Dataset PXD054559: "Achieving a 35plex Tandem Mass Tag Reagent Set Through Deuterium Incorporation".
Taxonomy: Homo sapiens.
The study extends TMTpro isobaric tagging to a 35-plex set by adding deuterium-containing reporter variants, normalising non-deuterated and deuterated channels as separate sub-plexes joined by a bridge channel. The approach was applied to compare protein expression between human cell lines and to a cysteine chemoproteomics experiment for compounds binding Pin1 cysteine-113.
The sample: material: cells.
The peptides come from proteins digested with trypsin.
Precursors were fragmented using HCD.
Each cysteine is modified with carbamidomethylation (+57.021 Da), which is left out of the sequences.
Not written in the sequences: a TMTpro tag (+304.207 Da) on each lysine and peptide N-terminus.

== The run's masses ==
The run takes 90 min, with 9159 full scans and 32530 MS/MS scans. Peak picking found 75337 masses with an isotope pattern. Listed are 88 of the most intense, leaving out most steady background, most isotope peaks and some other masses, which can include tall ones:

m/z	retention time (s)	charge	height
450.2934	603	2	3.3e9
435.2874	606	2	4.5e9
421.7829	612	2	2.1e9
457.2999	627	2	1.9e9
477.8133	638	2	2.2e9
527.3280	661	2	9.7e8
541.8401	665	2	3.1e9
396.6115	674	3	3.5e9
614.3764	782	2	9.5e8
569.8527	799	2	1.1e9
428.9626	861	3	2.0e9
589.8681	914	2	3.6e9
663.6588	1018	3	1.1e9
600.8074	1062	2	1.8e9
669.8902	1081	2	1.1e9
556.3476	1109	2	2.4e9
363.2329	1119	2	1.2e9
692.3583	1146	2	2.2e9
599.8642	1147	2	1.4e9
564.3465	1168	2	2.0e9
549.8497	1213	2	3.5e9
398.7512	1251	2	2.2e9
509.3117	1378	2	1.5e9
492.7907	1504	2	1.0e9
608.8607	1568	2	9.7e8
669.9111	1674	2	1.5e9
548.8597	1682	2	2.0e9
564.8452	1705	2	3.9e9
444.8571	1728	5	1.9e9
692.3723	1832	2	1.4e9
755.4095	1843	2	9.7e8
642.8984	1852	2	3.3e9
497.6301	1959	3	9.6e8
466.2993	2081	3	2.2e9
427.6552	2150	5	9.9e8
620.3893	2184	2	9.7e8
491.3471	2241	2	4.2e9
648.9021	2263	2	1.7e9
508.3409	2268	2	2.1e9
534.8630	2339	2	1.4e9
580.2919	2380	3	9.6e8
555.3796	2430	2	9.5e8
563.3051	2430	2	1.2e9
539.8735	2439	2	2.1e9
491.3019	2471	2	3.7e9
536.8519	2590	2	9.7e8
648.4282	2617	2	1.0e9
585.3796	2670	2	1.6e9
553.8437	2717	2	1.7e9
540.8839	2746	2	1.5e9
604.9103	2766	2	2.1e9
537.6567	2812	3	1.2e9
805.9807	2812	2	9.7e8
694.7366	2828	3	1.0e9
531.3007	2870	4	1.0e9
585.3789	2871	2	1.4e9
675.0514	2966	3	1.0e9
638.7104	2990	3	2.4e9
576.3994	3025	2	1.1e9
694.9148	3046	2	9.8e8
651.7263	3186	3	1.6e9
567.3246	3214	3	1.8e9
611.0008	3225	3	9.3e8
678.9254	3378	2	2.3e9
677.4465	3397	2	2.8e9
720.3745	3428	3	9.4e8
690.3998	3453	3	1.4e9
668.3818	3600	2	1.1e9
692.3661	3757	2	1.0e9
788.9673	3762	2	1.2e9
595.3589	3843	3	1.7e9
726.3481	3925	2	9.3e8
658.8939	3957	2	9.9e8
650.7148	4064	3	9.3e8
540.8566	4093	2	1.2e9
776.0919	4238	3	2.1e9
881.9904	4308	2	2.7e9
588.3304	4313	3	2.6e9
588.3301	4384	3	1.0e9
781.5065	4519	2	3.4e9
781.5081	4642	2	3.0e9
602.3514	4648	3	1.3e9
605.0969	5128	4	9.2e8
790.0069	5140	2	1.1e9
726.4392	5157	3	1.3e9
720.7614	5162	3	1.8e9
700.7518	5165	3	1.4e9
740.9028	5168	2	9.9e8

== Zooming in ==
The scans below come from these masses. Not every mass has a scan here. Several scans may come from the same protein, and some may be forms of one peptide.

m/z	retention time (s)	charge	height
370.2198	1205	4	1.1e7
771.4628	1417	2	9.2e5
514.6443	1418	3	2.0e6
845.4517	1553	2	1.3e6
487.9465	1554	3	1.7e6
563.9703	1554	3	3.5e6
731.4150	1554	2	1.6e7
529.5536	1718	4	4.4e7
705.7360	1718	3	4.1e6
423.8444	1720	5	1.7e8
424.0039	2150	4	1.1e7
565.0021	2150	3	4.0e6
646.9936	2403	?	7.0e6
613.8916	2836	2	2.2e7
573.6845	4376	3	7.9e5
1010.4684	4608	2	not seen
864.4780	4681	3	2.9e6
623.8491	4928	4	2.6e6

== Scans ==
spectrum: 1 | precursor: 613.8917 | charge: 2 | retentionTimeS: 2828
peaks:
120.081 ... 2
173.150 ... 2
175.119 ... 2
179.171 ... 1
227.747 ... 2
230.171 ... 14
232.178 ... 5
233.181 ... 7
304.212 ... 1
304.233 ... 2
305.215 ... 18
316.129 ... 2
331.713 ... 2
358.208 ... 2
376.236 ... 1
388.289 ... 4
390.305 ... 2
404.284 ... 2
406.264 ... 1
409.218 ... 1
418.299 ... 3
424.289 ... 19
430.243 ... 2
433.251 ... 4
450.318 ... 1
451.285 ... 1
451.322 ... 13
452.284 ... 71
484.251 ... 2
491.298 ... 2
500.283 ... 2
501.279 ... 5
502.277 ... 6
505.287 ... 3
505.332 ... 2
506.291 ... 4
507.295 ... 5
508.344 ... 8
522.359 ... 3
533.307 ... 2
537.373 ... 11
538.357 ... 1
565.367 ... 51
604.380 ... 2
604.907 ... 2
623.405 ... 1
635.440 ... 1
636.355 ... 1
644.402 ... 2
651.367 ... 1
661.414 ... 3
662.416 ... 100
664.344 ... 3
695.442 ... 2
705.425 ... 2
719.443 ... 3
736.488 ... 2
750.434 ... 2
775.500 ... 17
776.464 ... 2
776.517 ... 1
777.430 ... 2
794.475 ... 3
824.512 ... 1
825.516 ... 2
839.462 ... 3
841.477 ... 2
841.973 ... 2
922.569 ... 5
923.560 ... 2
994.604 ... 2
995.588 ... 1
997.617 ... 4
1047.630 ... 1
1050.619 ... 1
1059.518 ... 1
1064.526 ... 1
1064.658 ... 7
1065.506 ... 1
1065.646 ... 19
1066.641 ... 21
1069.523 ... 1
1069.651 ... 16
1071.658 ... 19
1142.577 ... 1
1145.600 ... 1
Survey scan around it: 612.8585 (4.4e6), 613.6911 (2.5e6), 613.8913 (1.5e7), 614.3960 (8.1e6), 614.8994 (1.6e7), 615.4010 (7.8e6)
Proposed peptide: no peptide assigned

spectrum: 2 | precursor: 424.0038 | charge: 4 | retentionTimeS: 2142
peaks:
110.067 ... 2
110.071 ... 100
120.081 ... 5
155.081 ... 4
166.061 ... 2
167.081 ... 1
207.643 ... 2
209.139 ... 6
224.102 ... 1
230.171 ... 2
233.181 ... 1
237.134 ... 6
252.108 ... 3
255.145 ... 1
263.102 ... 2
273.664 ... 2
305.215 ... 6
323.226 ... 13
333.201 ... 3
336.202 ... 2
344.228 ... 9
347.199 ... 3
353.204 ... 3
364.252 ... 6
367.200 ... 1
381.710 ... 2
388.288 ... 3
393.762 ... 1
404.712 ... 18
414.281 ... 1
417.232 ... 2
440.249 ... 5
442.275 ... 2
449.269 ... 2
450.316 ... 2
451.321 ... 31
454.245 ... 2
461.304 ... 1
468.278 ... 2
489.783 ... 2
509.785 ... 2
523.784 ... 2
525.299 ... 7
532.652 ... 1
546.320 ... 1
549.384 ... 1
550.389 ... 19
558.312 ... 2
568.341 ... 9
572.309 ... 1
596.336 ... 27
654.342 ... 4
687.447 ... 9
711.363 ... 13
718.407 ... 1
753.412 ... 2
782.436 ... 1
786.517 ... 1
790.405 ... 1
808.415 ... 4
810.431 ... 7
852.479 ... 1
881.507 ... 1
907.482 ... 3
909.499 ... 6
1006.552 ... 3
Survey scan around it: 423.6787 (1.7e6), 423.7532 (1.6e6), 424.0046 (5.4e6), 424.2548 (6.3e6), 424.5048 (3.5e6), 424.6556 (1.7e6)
Proposed peptide: PGSFDVVHVK
Conf.: near certain, 99%
What each peak is: y1+ 451.321, y2+ 550.389, y3+ 687.447, y3++ 344.228, y4+ 786.517, y4++ 393.762, b3+ 546.320, b5+ 808.415, b6+ 907.482, b7+ 1006.552, b8++ 572.309, b5-H2O+ 790.405, int VH-CO 209.139, int VH 237.134, int FD 263.102, int VVH 336.202, immonium H 110.071, immonium F 120.081, whole tag 305.215

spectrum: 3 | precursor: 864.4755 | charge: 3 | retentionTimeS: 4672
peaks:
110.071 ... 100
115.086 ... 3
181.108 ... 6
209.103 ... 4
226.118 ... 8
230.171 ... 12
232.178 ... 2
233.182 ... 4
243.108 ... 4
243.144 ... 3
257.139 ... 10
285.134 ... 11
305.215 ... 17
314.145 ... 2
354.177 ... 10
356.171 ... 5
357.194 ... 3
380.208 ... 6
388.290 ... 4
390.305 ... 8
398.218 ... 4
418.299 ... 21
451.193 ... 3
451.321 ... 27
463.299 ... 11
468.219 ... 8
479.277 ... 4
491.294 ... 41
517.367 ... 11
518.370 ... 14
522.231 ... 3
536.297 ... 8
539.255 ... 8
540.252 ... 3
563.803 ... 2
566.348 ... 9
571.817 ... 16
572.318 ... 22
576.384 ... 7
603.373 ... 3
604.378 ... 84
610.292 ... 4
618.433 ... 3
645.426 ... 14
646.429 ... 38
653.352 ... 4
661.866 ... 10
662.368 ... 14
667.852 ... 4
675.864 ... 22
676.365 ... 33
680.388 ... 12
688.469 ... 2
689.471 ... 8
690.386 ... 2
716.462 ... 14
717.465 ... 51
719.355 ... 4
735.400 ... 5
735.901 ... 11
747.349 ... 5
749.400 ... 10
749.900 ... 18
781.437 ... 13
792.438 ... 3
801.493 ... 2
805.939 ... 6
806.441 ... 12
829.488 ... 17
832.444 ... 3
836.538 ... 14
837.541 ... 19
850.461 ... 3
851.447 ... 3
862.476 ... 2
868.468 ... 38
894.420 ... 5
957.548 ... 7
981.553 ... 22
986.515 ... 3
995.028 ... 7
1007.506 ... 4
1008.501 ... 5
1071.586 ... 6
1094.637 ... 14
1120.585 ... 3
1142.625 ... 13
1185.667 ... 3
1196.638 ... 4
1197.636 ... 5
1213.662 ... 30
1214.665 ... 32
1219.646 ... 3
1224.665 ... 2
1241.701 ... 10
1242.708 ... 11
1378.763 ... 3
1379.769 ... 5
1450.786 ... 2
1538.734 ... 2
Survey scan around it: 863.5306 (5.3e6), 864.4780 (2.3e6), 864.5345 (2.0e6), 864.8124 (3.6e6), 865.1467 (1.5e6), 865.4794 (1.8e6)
Proposed peptide: WLPQQNAAHFLLSTNDK
Conf.: near certain, 99%
What each peak is: y1+ 451.321, y2+ 566.348, y3+ 680.388, y4+ 781.437, y5+ 868.468, y6+ 981.553, y7+ 1094.637, y8+ 1241.701, y9+ 1378.763, b1+ 491.294, b2+ 604.378, b4+ 829.488, b5+ 957.548, b6+ 1071.586, b7+ 1142.625, b8+ 1213.662, b9++ 675.864, b10++ 749.400, b11++ 805.939, b12++ 862.476, y5-H2O+ 850.461, y5-NH3+ 851.447, b8-NH3+ 1196.638, a1+ 463.299, a2+ 576.384, a4+ 801.493, a8+ 1185.667, int AH-CO 181.108, int AH 209.103, int PQ 226.118, int QN 243.108, int HF-CO 257.139, int HF 285.134, int QNA 314.145, int PQQ 354.177, int AHF 356.171, int HFL 398.218, int PQQN 468.219, int PQQNA 539.255, int PQQNAA 610.292, immonium H 110.071, whole tag 305.215, b9++ iso1 676.365, b10++ iso1 749.900, b11++ iso1 806.441, b8-NH3+ iso1 1197.636, b8+ iso1 1214.665, y8+ iso1 1242.708, y9+ iso1 1379.769

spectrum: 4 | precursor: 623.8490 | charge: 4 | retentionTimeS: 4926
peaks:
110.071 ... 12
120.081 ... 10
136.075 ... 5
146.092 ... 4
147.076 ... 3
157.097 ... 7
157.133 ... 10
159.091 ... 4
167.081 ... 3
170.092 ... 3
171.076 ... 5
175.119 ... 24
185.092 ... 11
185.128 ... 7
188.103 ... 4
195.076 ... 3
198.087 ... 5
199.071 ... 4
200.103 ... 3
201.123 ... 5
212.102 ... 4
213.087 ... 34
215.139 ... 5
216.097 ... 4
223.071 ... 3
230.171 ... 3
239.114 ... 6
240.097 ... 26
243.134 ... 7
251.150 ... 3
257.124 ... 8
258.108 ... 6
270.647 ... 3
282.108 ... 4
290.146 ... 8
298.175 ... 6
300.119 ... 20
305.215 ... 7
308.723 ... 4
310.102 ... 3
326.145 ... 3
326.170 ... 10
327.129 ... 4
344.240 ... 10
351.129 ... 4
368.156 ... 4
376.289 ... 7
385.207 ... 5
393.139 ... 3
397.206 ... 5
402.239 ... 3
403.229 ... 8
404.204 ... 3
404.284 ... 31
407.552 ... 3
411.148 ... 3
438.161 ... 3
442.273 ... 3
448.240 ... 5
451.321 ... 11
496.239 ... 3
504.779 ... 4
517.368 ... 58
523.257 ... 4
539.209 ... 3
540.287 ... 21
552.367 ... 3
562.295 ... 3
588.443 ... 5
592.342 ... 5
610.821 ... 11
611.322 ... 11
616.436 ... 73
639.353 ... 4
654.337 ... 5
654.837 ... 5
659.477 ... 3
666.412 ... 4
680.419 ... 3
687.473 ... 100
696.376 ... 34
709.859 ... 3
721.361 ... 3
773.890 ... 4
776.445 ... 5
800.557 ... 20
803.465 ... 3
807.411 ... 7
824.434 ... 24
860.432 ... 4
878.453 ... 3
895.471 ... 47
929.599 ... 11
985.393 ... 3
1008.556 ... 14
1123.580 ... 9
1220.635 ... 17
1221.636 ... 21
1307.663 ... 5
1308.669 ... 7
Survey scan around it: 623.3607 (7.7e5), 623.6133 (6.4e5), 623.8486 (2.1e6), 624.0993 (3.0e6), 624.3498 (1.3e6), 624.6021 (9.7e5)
Proposed peptide: VLVALEQQSPDIAQGVHLDR
Conf.: near certain, 99%
What each peak is: y1+ 175.119, y2+ 290.146, y3+ 403.229, y4+ 540.287, y4++ 270.647, y5+ 639.353, y6+ 696.376, y7+ 824.434, y8+ 895.471, y8++ 448.240, y9+ 1008.556, y9++ 504.779, y10+ 1123.580, y10++ 562.295, y11+ 1220.635, y11++ 610.821, y11+++ 407.552, y12+ 1307.663, y12++ 654.337, b1+ 404.284, b2+ 517.368, b3+ 616.436, b4+ 687.473, b5+ 800.557, b6+ 929.599, y4-NH3+ 523.257, y7-NH3+ 807.411, y7-NH3++ 404.204, y8-NH3+ 878.453, y13-NH3++ 709.859, a1+ 376.289, a3+ 588.443, a4+ 659.477, int GV 157.097, int AL-CO 157.133, int SP-H2O 167.081, int SP 185.092, int AL 185.128, int QS-CO 188.103, int QS-H2O 198.087, int AQ 200.103, int PD 213.087, int LE-CO 215.139, int QS 216.097, int EQ-H2O 240.097, int LE 243.134, int HL 251.150, int QQ 257.124, int EQ 258.108, int SPD-H2O 282.108, int SPD 300.119, int PDI 326.170, int PDIA 397.206, immonium H 110.071, whole tag 305.215, y11++ iso1 611.322, y12++ iso1 654.837, y11+ iso1 1221.636, y12+ iso1 1308.669

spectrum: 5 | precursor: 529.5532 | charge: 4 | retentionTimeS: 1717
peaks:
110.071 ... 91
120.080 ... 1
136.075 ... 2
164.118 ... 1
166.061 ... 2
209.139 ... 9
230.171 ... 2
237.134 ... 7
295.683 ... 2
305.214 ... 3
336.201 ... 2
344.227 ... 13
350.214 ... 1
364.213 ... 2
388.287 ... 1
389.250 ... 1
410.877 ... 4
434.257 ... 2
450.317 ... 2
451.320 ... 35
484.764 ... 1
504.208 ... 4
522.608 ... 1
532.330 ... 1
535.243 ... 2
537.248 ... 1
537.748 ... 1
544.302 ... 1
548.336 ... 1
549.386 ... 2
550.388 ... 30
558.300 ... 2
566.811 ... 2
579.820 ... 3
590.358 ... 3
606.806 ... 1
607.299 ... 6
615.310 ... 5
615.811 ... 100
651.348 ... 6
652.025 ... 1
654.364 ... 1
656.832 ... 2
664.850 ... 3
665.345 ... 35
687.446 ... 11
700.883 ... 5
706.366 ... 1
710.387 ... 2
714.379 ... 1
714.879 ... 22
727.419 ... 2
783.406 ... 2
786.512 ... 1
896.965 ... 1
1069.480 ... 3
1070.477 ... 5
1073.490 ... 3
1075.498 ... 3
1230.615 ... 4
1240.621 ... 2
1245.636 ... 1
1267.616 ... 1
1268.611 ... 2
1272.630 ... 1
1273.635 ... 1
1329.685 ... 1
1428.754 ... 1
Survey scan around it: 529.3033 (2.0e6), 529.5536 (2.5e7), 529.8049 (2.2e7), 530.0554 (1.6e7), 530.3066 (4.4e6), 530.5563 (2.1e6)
Against scan 2, this peptide measures about 422.20 Da heavier. Recurring here: that scan's y1+, y2+, y3+, y3++ and y4+. Moved by the same mass, divided by the ion's charge: that scan's b5+ to 1230.615 (b8+ here), b6+ to 1329.685 (b9+ here), b7+ to 1428.754 (b10+ here), b8++ to 783.406 (b11++ here).
Proposed peptide: ERHPGSFDVVHVK
Conf.: near certain, 99%
What each peak is: y1+ 451.320, y2+ 550.388, y3+ 687.446, y3++ 344.227, y4+ 786.512, b1+ 434.257, b2+ 590.358, b2++ 295.683, b3+ 727.419, b3++ 364.213, b6++ 484.764, b7++ 558.300, b8+ 1230.615, b8++ 615.811, b8+++ 410.877, b9+ 1329.685, b9++ 665.345, b10+ 1428.754, b10++ 714.879, b11++ 783.406, b11+++ 522.608, b3-NH3+ 710.387, b8-H2O++ 606.806, b8-NH3++ 607.299, b9-NH3++ 656.832, b10-NH3++ 706.366, int VH-CO 209.139, int VH 237.134, int VVH 336.201, int PGSFD 504.208, immonium H 110.071, immonium F 120.080, whole tag 305.214

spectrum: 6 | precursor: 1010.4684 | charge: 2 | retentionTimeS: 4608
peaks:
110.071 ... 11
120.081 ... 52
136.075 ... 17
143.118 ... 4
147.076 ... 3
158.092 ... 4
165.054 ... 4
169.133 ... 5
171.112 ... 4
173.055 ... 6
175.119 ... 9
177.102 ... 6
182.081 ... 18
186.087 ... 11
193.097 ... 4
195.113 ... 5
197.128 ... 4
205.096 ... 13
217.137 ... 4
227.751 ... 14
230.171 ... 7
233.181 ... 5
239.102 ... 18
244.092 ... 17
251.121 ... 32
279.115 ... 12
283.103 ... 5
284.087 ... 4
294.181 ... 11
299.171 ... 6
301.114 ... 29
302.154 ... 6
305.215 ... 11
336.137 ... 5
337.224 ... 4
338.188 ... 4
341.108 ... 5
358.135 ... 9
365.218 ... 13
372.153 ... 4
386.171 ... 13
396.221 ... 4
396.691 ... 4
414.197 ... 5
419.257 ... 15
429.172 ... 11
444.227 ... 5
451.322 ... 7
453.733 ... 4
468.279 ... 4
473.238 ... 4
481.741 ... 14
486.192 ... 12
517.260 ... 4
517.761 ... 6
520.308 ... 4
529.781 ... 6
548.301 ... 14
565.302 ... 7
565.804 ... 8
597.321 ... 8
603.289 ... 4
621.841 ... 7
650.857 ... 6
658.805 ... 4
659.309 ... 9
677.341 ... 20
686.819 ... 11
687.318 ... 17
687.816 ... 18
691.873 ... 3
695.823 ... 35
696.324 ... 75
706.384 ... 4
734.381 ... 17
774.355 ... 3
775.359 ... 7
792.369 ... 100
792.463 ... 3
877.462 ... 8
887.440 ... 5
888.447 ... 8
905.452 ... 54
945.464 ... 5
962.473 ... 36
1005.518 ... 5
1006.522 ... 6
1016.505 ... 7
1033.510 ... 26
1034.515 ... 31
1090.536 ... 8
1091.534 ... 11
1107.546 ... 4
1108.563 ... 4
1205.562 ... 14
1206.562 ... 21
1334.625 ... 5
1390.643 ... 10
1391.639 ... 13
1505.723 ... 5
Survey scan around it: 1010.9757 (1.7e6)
Proposed peptide: NEEDIGAGDQGLMFGY
Conf.: near certain, 99%
What each peak is: y1+ 182.081, y2+ 239.102, y3+ 386.171, y6+ 687.318, b1+ 419.257, b2+ 548.301, b3+ 677.341, b4+ 792.369, b5+ 905.452, b6+ 962.473, b7+ 1033.510, b8+ 1090.536, b9+ 1205.562, b11+ 1390.643, b4-H2O+ 774.355, b5-H2O+ 887.440, a2+ 520.308, a5+ 877.462, a7+ 1005.518, int GAG 186.087, int AGD 244.092, int QGL 299.171, int GDQ 301.114, int GLM 302.154, int MFG 336.137, int GDQG 358.135, int AGDQ 372.153, int DQGL 414.197, immonium F 120.081, immonium Y 136.075, whole tag 305.215, a7+ iso1 1006.522, b7+ iso1 1034.515, b11+ iso1 1391.639

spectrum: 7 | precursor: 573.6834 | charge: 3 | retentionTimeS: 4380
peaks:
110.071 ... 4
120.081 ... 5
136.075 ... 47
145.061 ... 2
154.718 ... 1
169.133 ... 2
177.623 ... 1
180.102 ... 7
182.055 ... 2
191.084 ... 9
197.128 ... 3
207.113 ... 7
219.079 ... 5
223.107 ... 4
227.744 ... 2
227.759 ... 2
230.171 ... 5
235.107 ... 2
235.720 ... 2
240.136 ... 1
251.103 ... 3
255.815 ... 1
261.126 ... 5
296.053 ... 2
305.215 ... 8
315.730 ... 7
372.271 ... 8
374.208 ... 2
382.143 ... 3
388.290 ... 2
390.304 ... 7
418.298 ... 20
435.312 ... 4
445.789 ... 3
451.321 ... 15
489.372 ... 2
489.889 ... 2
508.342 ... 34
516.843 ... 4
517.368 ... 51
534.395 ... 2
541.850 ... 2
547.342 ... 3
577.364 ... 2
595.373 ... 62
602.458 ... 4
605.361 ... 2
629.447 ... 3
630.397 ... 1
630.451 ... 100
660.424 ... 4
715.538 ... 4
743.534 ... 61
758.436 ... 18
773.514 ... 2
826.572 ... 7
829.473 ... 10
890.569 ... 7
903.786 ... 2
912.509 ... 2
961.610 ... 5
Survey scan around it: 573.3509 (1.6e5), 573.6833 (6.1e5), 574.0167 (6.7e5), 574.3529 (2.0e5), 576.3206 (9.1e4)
Proposed peptide: IVLLM(+15.99)AYSGK
Conf.: near certain, 99%
What each peak is: y1+ 451.321, y2+ 508.342, y3+ 595.373, y4+ 758.436, y5+ 829.473, b1+ 418.298, b2+ 517.368, b3+ 630.451, b4+ 743.534, b5+ 890.569, b6+ 961.610, y3-H2O+ 577.364, y6-CH4SO+ 912.509, b5-CH4SO+ 826.572, a1+ 390.304, a2+ 489.372, a3+ 602.458, a4+ 715.538, int SG 145.061, int M(+15.99)A-CO 191.084, int AY-CO 207.113, int M(+15.99)A 219.079, int YS-CO 223.107, int AY 235.107, int YS 251.103, int LM(+15.99) 261.126, int LLM(+15.99) 374.208, int M(+15.99)AY 382.143, immonium Y 136.075, whole tag 305.215

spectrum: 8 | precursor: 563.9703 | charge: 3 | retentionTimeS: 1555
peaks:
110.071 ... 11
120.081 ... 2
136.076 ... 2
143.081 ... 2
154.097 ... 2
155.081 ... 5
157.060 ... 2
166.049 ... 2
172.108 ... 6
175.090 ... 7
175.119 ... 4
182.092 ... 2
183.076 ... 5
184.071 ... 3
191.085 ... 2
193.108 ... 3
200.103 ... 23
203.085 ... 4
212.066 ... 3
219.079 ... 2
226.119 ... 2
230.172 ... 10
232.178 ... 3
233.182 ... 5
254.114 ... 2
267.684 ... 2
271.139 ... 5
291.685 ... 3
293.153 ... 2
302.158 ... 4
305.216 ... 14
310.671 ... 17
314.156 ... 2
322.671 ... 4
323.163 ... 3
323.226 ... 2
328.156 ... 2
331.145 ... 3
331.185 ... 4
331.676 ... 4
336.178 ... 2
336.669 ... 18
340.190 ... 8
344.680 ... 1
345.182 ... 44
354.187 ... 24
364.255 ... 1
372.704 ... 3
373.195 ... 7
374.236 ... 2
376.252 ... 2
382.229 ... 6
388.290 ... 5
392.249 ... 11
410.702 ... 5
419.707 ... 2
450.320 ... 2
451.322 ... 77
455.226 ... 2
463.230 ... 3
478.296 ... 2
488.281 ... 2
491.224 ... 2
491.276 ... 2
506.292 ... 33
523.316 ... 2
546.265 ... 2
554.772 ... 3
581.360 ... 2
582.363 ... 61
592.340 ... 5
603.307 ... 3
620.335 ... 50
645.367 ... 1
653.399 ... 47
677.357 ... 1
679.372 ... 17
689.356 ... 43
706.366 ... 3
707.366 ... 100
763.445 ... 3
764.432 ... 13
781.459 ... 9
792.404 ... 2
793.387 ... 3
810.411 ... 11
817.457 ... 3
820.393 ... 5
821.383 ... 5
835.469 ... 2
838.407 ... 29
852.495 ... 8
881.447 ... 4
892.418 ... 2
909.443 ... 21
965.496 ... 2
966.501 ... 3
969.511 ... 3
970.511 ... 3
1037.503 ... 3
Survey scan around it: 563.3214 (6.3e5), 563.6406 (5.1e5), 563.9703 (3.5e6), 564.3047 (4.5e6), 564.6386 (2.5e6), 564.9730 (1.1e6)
Proposed peptide: SNNSMAQAMK
Conf.: near certain, 99%
What each peak is: y1+ 451.322, y2+ 582.363, y2++ 291.685, y3+ 653.399, y4+ 781.459, y5+ 852.495, b1+ 392.249, b2+ 506.292, b3+ 620.335, b4+ 707.366, b5+ 838.407, b6+ 909.443, b7+ 1037.503, y4-H2O+ 763.445, y4-NH3+ 764.432, y5-NH3+ 835.469, b2-H2O+ 488.281, b3-NH3+ 603.307, b4-H2O+ 689.356, b5-H2O+ 820.393, b5-NH3+ 821.383, b6-NH3+ 892.418, a1+ 364.255, a2+ 478.296, a3+ 592.340, a4+ 679.372, a5+ 810.411, a6+ 881.447, int AQ-CO 172.108, int MA-CO 175.090, int SM-CO 191.085, int AQ 200.103, int MA 203.085, int SM 219.079, int AQA 271.139, int MAQ 331.145, whole tag 305.216

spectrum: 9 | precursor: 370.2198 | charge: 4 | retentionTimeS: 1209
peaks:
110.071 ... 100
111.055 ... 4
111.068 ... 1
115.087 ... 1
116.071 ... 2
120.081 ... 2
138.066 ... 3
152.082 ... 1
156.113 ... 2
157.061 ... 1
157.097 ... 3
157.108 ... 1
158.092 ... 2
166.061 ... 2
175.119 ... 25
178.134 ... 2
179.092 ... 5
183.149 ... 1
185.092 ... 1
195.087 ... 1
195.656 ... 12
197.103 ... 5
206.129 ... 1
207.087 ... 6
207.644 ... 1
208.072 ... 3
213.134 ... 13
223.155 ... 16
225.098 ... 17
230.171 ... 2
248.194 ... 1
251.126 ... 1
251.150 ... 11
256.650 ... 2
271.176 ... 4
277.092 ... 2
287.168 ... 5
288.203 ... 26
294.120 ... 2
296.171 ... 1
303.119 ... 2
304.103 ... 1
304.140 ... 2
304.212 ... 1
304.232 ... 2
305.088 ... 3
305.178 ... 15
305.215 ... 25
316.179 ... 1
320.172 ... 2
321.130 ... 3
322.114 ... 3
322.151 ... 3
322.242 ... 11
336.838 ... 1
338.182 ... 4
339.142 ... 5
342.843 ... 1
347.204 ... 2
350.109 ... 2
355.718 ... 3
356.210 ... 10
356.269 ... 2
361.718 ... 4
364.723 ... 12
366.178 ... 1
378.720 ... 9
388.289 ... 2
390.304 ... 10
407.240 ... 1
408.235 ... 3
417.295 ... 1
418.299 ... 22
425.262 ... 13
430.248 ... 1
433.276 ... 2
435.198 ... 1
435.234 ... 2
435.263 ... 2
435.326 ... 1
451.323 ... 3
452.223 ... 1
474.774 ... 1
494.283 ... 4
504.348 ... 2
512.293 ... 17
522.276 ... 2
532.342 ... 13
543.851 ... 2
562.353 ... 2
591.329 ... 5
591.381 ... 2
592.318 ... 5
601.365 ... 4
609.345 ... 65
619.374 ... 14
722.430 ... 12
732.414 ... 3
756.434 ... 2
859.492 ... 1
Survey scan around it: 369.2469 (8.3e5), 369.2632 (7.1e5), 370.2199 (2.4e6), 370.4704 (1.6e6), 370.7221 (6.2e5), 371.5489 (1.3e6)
Proposed peptide: INSHLPSHIR
Conf.: near certain, 99%
What each peak is: y1+ 175.119, y2+ 288.203, y3+ 425.262, y3++ 213.134, y4+ 512.293, y4++ 256.650, y5+ 609.345, y5++ 305.178, y6+ 722.430, y6++ 361.718, y7+ 859.492, y7++ 430.248, y7+++ 287.168, y8+++ 316.179, b1+ 418.299, b2+ 532.342, b3+ 619.374, b4+ 756.434, b4++ 378.720, b5++ 435.263, y1-H2O+ 157.108, y1-NH3+ 158.092, y2-NH3+ 271.176, y3-NH3+ 408.235, y4-H2O+ 494.283, y5-H2O+ 591.329, y5-NH3+ 592.318, y5-H2O++ 296.171, y9-NH3++ 522.276, b3-H2O+ 601.365, a1+ 390.304, a2+ 504.348, a3+ 591.381, int PS-CO 157.097, int PS 185.092, int SH-CO 197.103, int SH-H2O 207.087, int HL-CO 223.155, int SH 225.098, int HL 251.150, int PSH-H2O 304.140, int SHL-H2O 320.172, int NSH-H2O 321.130, int PSH 322.151, int SHL 338.182, int NSH 339.142, int SHLP 435.234, int NSHL 452.223, immonium H 110.071, whole tag 305.215

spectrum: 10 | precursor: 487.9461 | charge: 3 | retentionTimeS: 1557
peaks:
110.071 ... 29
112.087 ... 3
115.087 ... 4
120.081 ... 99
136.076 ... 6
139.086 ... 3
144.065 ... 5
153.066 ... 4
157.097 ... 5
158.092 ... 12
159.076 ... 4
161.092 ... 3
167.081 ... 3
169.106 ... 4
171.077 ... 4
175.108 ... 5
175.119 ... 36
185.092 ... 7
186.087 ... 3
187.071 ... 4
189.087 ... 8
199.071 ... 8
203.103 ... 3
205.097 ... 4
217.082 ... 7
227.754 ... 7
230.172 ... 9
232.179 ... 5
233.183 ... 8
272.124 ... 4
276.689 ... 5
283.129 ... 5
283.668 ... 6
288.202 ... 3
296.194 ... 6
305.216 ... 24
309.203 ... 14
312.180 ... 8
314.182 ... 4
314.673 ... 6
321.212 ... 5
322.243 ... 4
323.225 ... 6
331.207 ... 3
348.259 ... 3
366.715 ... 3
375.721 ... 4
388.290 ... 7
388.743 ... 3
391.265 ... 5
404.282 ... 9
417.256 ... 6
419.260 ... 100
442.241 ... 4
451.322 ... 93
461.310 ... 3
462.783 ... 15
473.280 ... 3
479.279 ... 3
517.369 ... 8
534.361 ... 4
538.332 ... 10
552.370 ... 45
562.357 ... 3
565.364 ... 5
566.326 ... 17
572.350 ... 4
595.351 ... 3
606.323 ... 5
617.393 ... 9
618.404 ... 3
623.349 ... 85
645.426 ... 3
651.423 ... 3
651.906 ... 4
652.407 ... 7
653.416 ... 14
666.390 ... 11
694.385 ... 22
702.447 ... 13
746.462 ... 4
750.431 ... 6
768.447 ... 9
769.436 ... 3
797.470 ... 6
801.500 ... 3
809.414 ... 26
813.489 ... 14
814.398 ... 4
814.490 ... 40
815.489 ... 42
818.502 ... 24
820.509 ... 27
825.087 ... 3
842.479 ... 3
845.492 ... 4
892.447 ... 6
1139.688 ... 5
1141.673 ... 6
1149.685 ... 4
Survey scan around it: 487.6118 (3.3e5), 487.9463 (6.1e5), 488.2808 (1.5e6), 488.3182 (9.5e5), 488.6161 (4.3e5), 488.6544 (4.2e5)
Proposed peptide: NFGADTTK
Conf.: near certain, 99%
What each peak is: y1+ 451.322, y2+ 552.370, y2++ 276.689, y3+ 653.416, y4+ 768.447, b1+ 419.260, b2+ 566.326, b3+ 623.349, b4+ 694.385, b5+ 809.414, y2-H2O+ 534.361, y4-H2O+ 750.431, y4-H2O++ 375.721, b3-NH3+ 606.323, b6-H2O+ 892.447, a1+ 391.265, a2+ 538.332, a3+ 595.351, a4+ 666.390, int AD-CO 159.076, int TT-CO 175.108, int TT-H2O 185.092, int AD 187.071, int DT-CO 189.087, int DT-H2O 199.071, int TT 203.103, int FG 205.097, int DT 217.082, immonium F 120.081, whole tag 305.216

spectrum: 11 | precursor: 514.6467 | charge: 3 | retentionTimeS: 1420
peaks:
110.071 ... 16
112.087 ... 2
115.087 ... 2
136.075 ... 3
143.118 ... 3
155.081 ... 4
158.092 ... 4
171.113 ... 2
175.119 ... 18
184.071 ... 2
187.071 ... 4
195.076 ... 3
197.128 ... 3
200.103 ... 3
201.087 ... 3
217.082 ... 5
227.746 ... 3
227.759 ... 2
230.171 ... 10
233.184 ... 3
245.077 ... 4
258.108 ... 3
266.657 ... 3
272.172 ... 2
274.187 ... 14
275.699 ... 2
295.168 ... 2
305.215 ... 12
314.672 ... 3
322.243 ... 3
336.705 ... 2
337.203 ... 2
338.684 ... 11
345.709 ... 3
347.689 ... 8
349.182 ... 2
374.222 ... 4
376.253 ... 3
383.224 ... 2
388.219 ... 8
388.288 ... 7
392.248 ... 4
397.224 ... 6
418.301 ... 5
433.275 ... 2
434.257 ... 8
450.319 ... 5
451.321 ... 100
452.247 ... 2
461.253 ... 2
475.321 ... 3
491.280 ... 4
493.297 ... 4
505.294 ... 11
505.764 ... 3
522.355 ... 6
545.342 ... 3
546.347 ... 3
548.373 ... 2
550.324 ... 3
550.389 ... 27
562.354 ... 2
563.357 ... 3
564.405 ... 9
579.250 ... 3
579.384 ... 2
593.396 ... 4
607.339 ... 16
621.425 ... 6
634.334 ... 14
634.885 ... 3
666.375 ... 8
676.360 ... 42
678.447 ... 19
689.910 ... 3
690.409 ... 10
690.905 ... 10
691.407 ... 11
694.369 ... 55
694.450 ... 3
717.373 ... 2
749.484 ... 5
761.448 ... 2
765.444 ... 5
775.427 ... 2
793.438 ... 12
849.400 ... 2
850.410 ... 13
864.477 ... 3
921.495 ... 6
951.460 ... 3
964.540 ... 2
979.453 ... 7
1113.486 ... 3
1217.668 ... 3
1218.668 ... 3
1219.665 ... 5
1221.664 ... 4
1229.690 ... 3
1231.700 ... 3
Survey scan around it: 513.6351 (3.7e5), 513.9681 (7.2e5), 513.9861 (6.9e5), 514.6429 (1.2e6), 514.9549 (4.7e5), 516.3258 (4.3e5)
Proposed peptide: STGGSVAGAVK
Conf.: very likely, 90%
What each peak is: y1+ 451.321, y2+ 550.389, y2++ 275.699, y3+ 621.425, y4+ 678.447, y5+ 749.484, b1+ 392.248, b2+ 493.297, b4+ 607.339, b5+ 694.369, b6+ 793.438, b7+ 864.477, b8+ 921.495, b5-H2O+ 676.360, b6-H2O+ 775.427, a5+ 666.375, a6+ 765.444, int VA-CO 143.118, int VA 171.113, int AGA 200.103, whole tag 305.215

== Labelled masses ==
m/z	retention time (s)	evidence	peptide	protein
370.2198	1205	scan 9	INSHLPSHIR	PUS1
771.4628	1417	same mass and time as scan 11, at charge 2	STGGSVAGAVK	HDAC2
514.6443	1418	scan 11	STGGSVAGAVK	HDAC2
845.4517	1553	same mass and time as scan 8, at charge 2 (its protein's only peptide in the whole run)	SNNSMAQAMK	CHMP2A (rests on one peptide)
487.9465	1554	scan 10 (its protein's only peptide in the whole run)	NFGADTTK	PITHD1 (rests on one peptide)
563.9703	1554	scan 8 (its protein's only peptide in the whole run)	SNNSMAQAMK	CHMP2A (rests on one peptide)
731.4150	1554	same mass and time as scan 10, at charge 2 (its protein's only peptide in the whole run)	NFGADTTK	PITHD1 (rests on one peptide)
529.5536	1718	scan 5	ERHPGSFDVVHVK	RPS4X (or a close relative)
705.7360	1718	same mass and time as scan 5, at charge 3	ERHPGSFDVVHVK	RPS4X (or a close relative)
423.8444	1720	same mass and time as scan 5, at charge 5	ERHPGSFDVVHVK	RPS4X (or a close relative)
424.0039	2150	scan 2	PGSFDVVHVK	RPS4X (or a close relative)
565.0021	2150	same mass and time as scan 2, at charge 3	PGSFDVVHVK	RPS4X (or a close relative)
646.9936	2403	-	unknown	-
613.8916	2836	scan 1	unknown	-
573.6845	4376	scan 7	IVLLM(+15.99)AYSGK	PUS1
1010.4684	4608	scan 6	NEEDIGAGDQGLMFGY	MAT2A
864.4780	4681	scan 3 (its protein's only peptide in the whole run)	WLPQQNAAHFLLSTNDK	PPP2R2D (rests on one peptide)
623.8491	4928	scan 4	VLVALEQQSPDIAQGVHLDR	MAT2A

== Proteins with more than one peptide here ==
- Scans 2 and 5: 2 peptides of Small ribosomal subunit protein eS4, X isoform (RPS4X, P62701). These scans cover residues 199-211 of its 263 residues. Each could also come from a close relative.
- Scans 4 and 6: 2 peptides of S-adenosylmethionine synthase isoform type-2 (MAT2A, P31153). These scans cover residues 106-141 of its 395 residues.
- Scans 7 and 9: 2 peptides of Pseudouridylate synthase 1 homolog (PUS1, Q9Y606). These scans cover residues 86-95 and 170-179 of its 427 residues.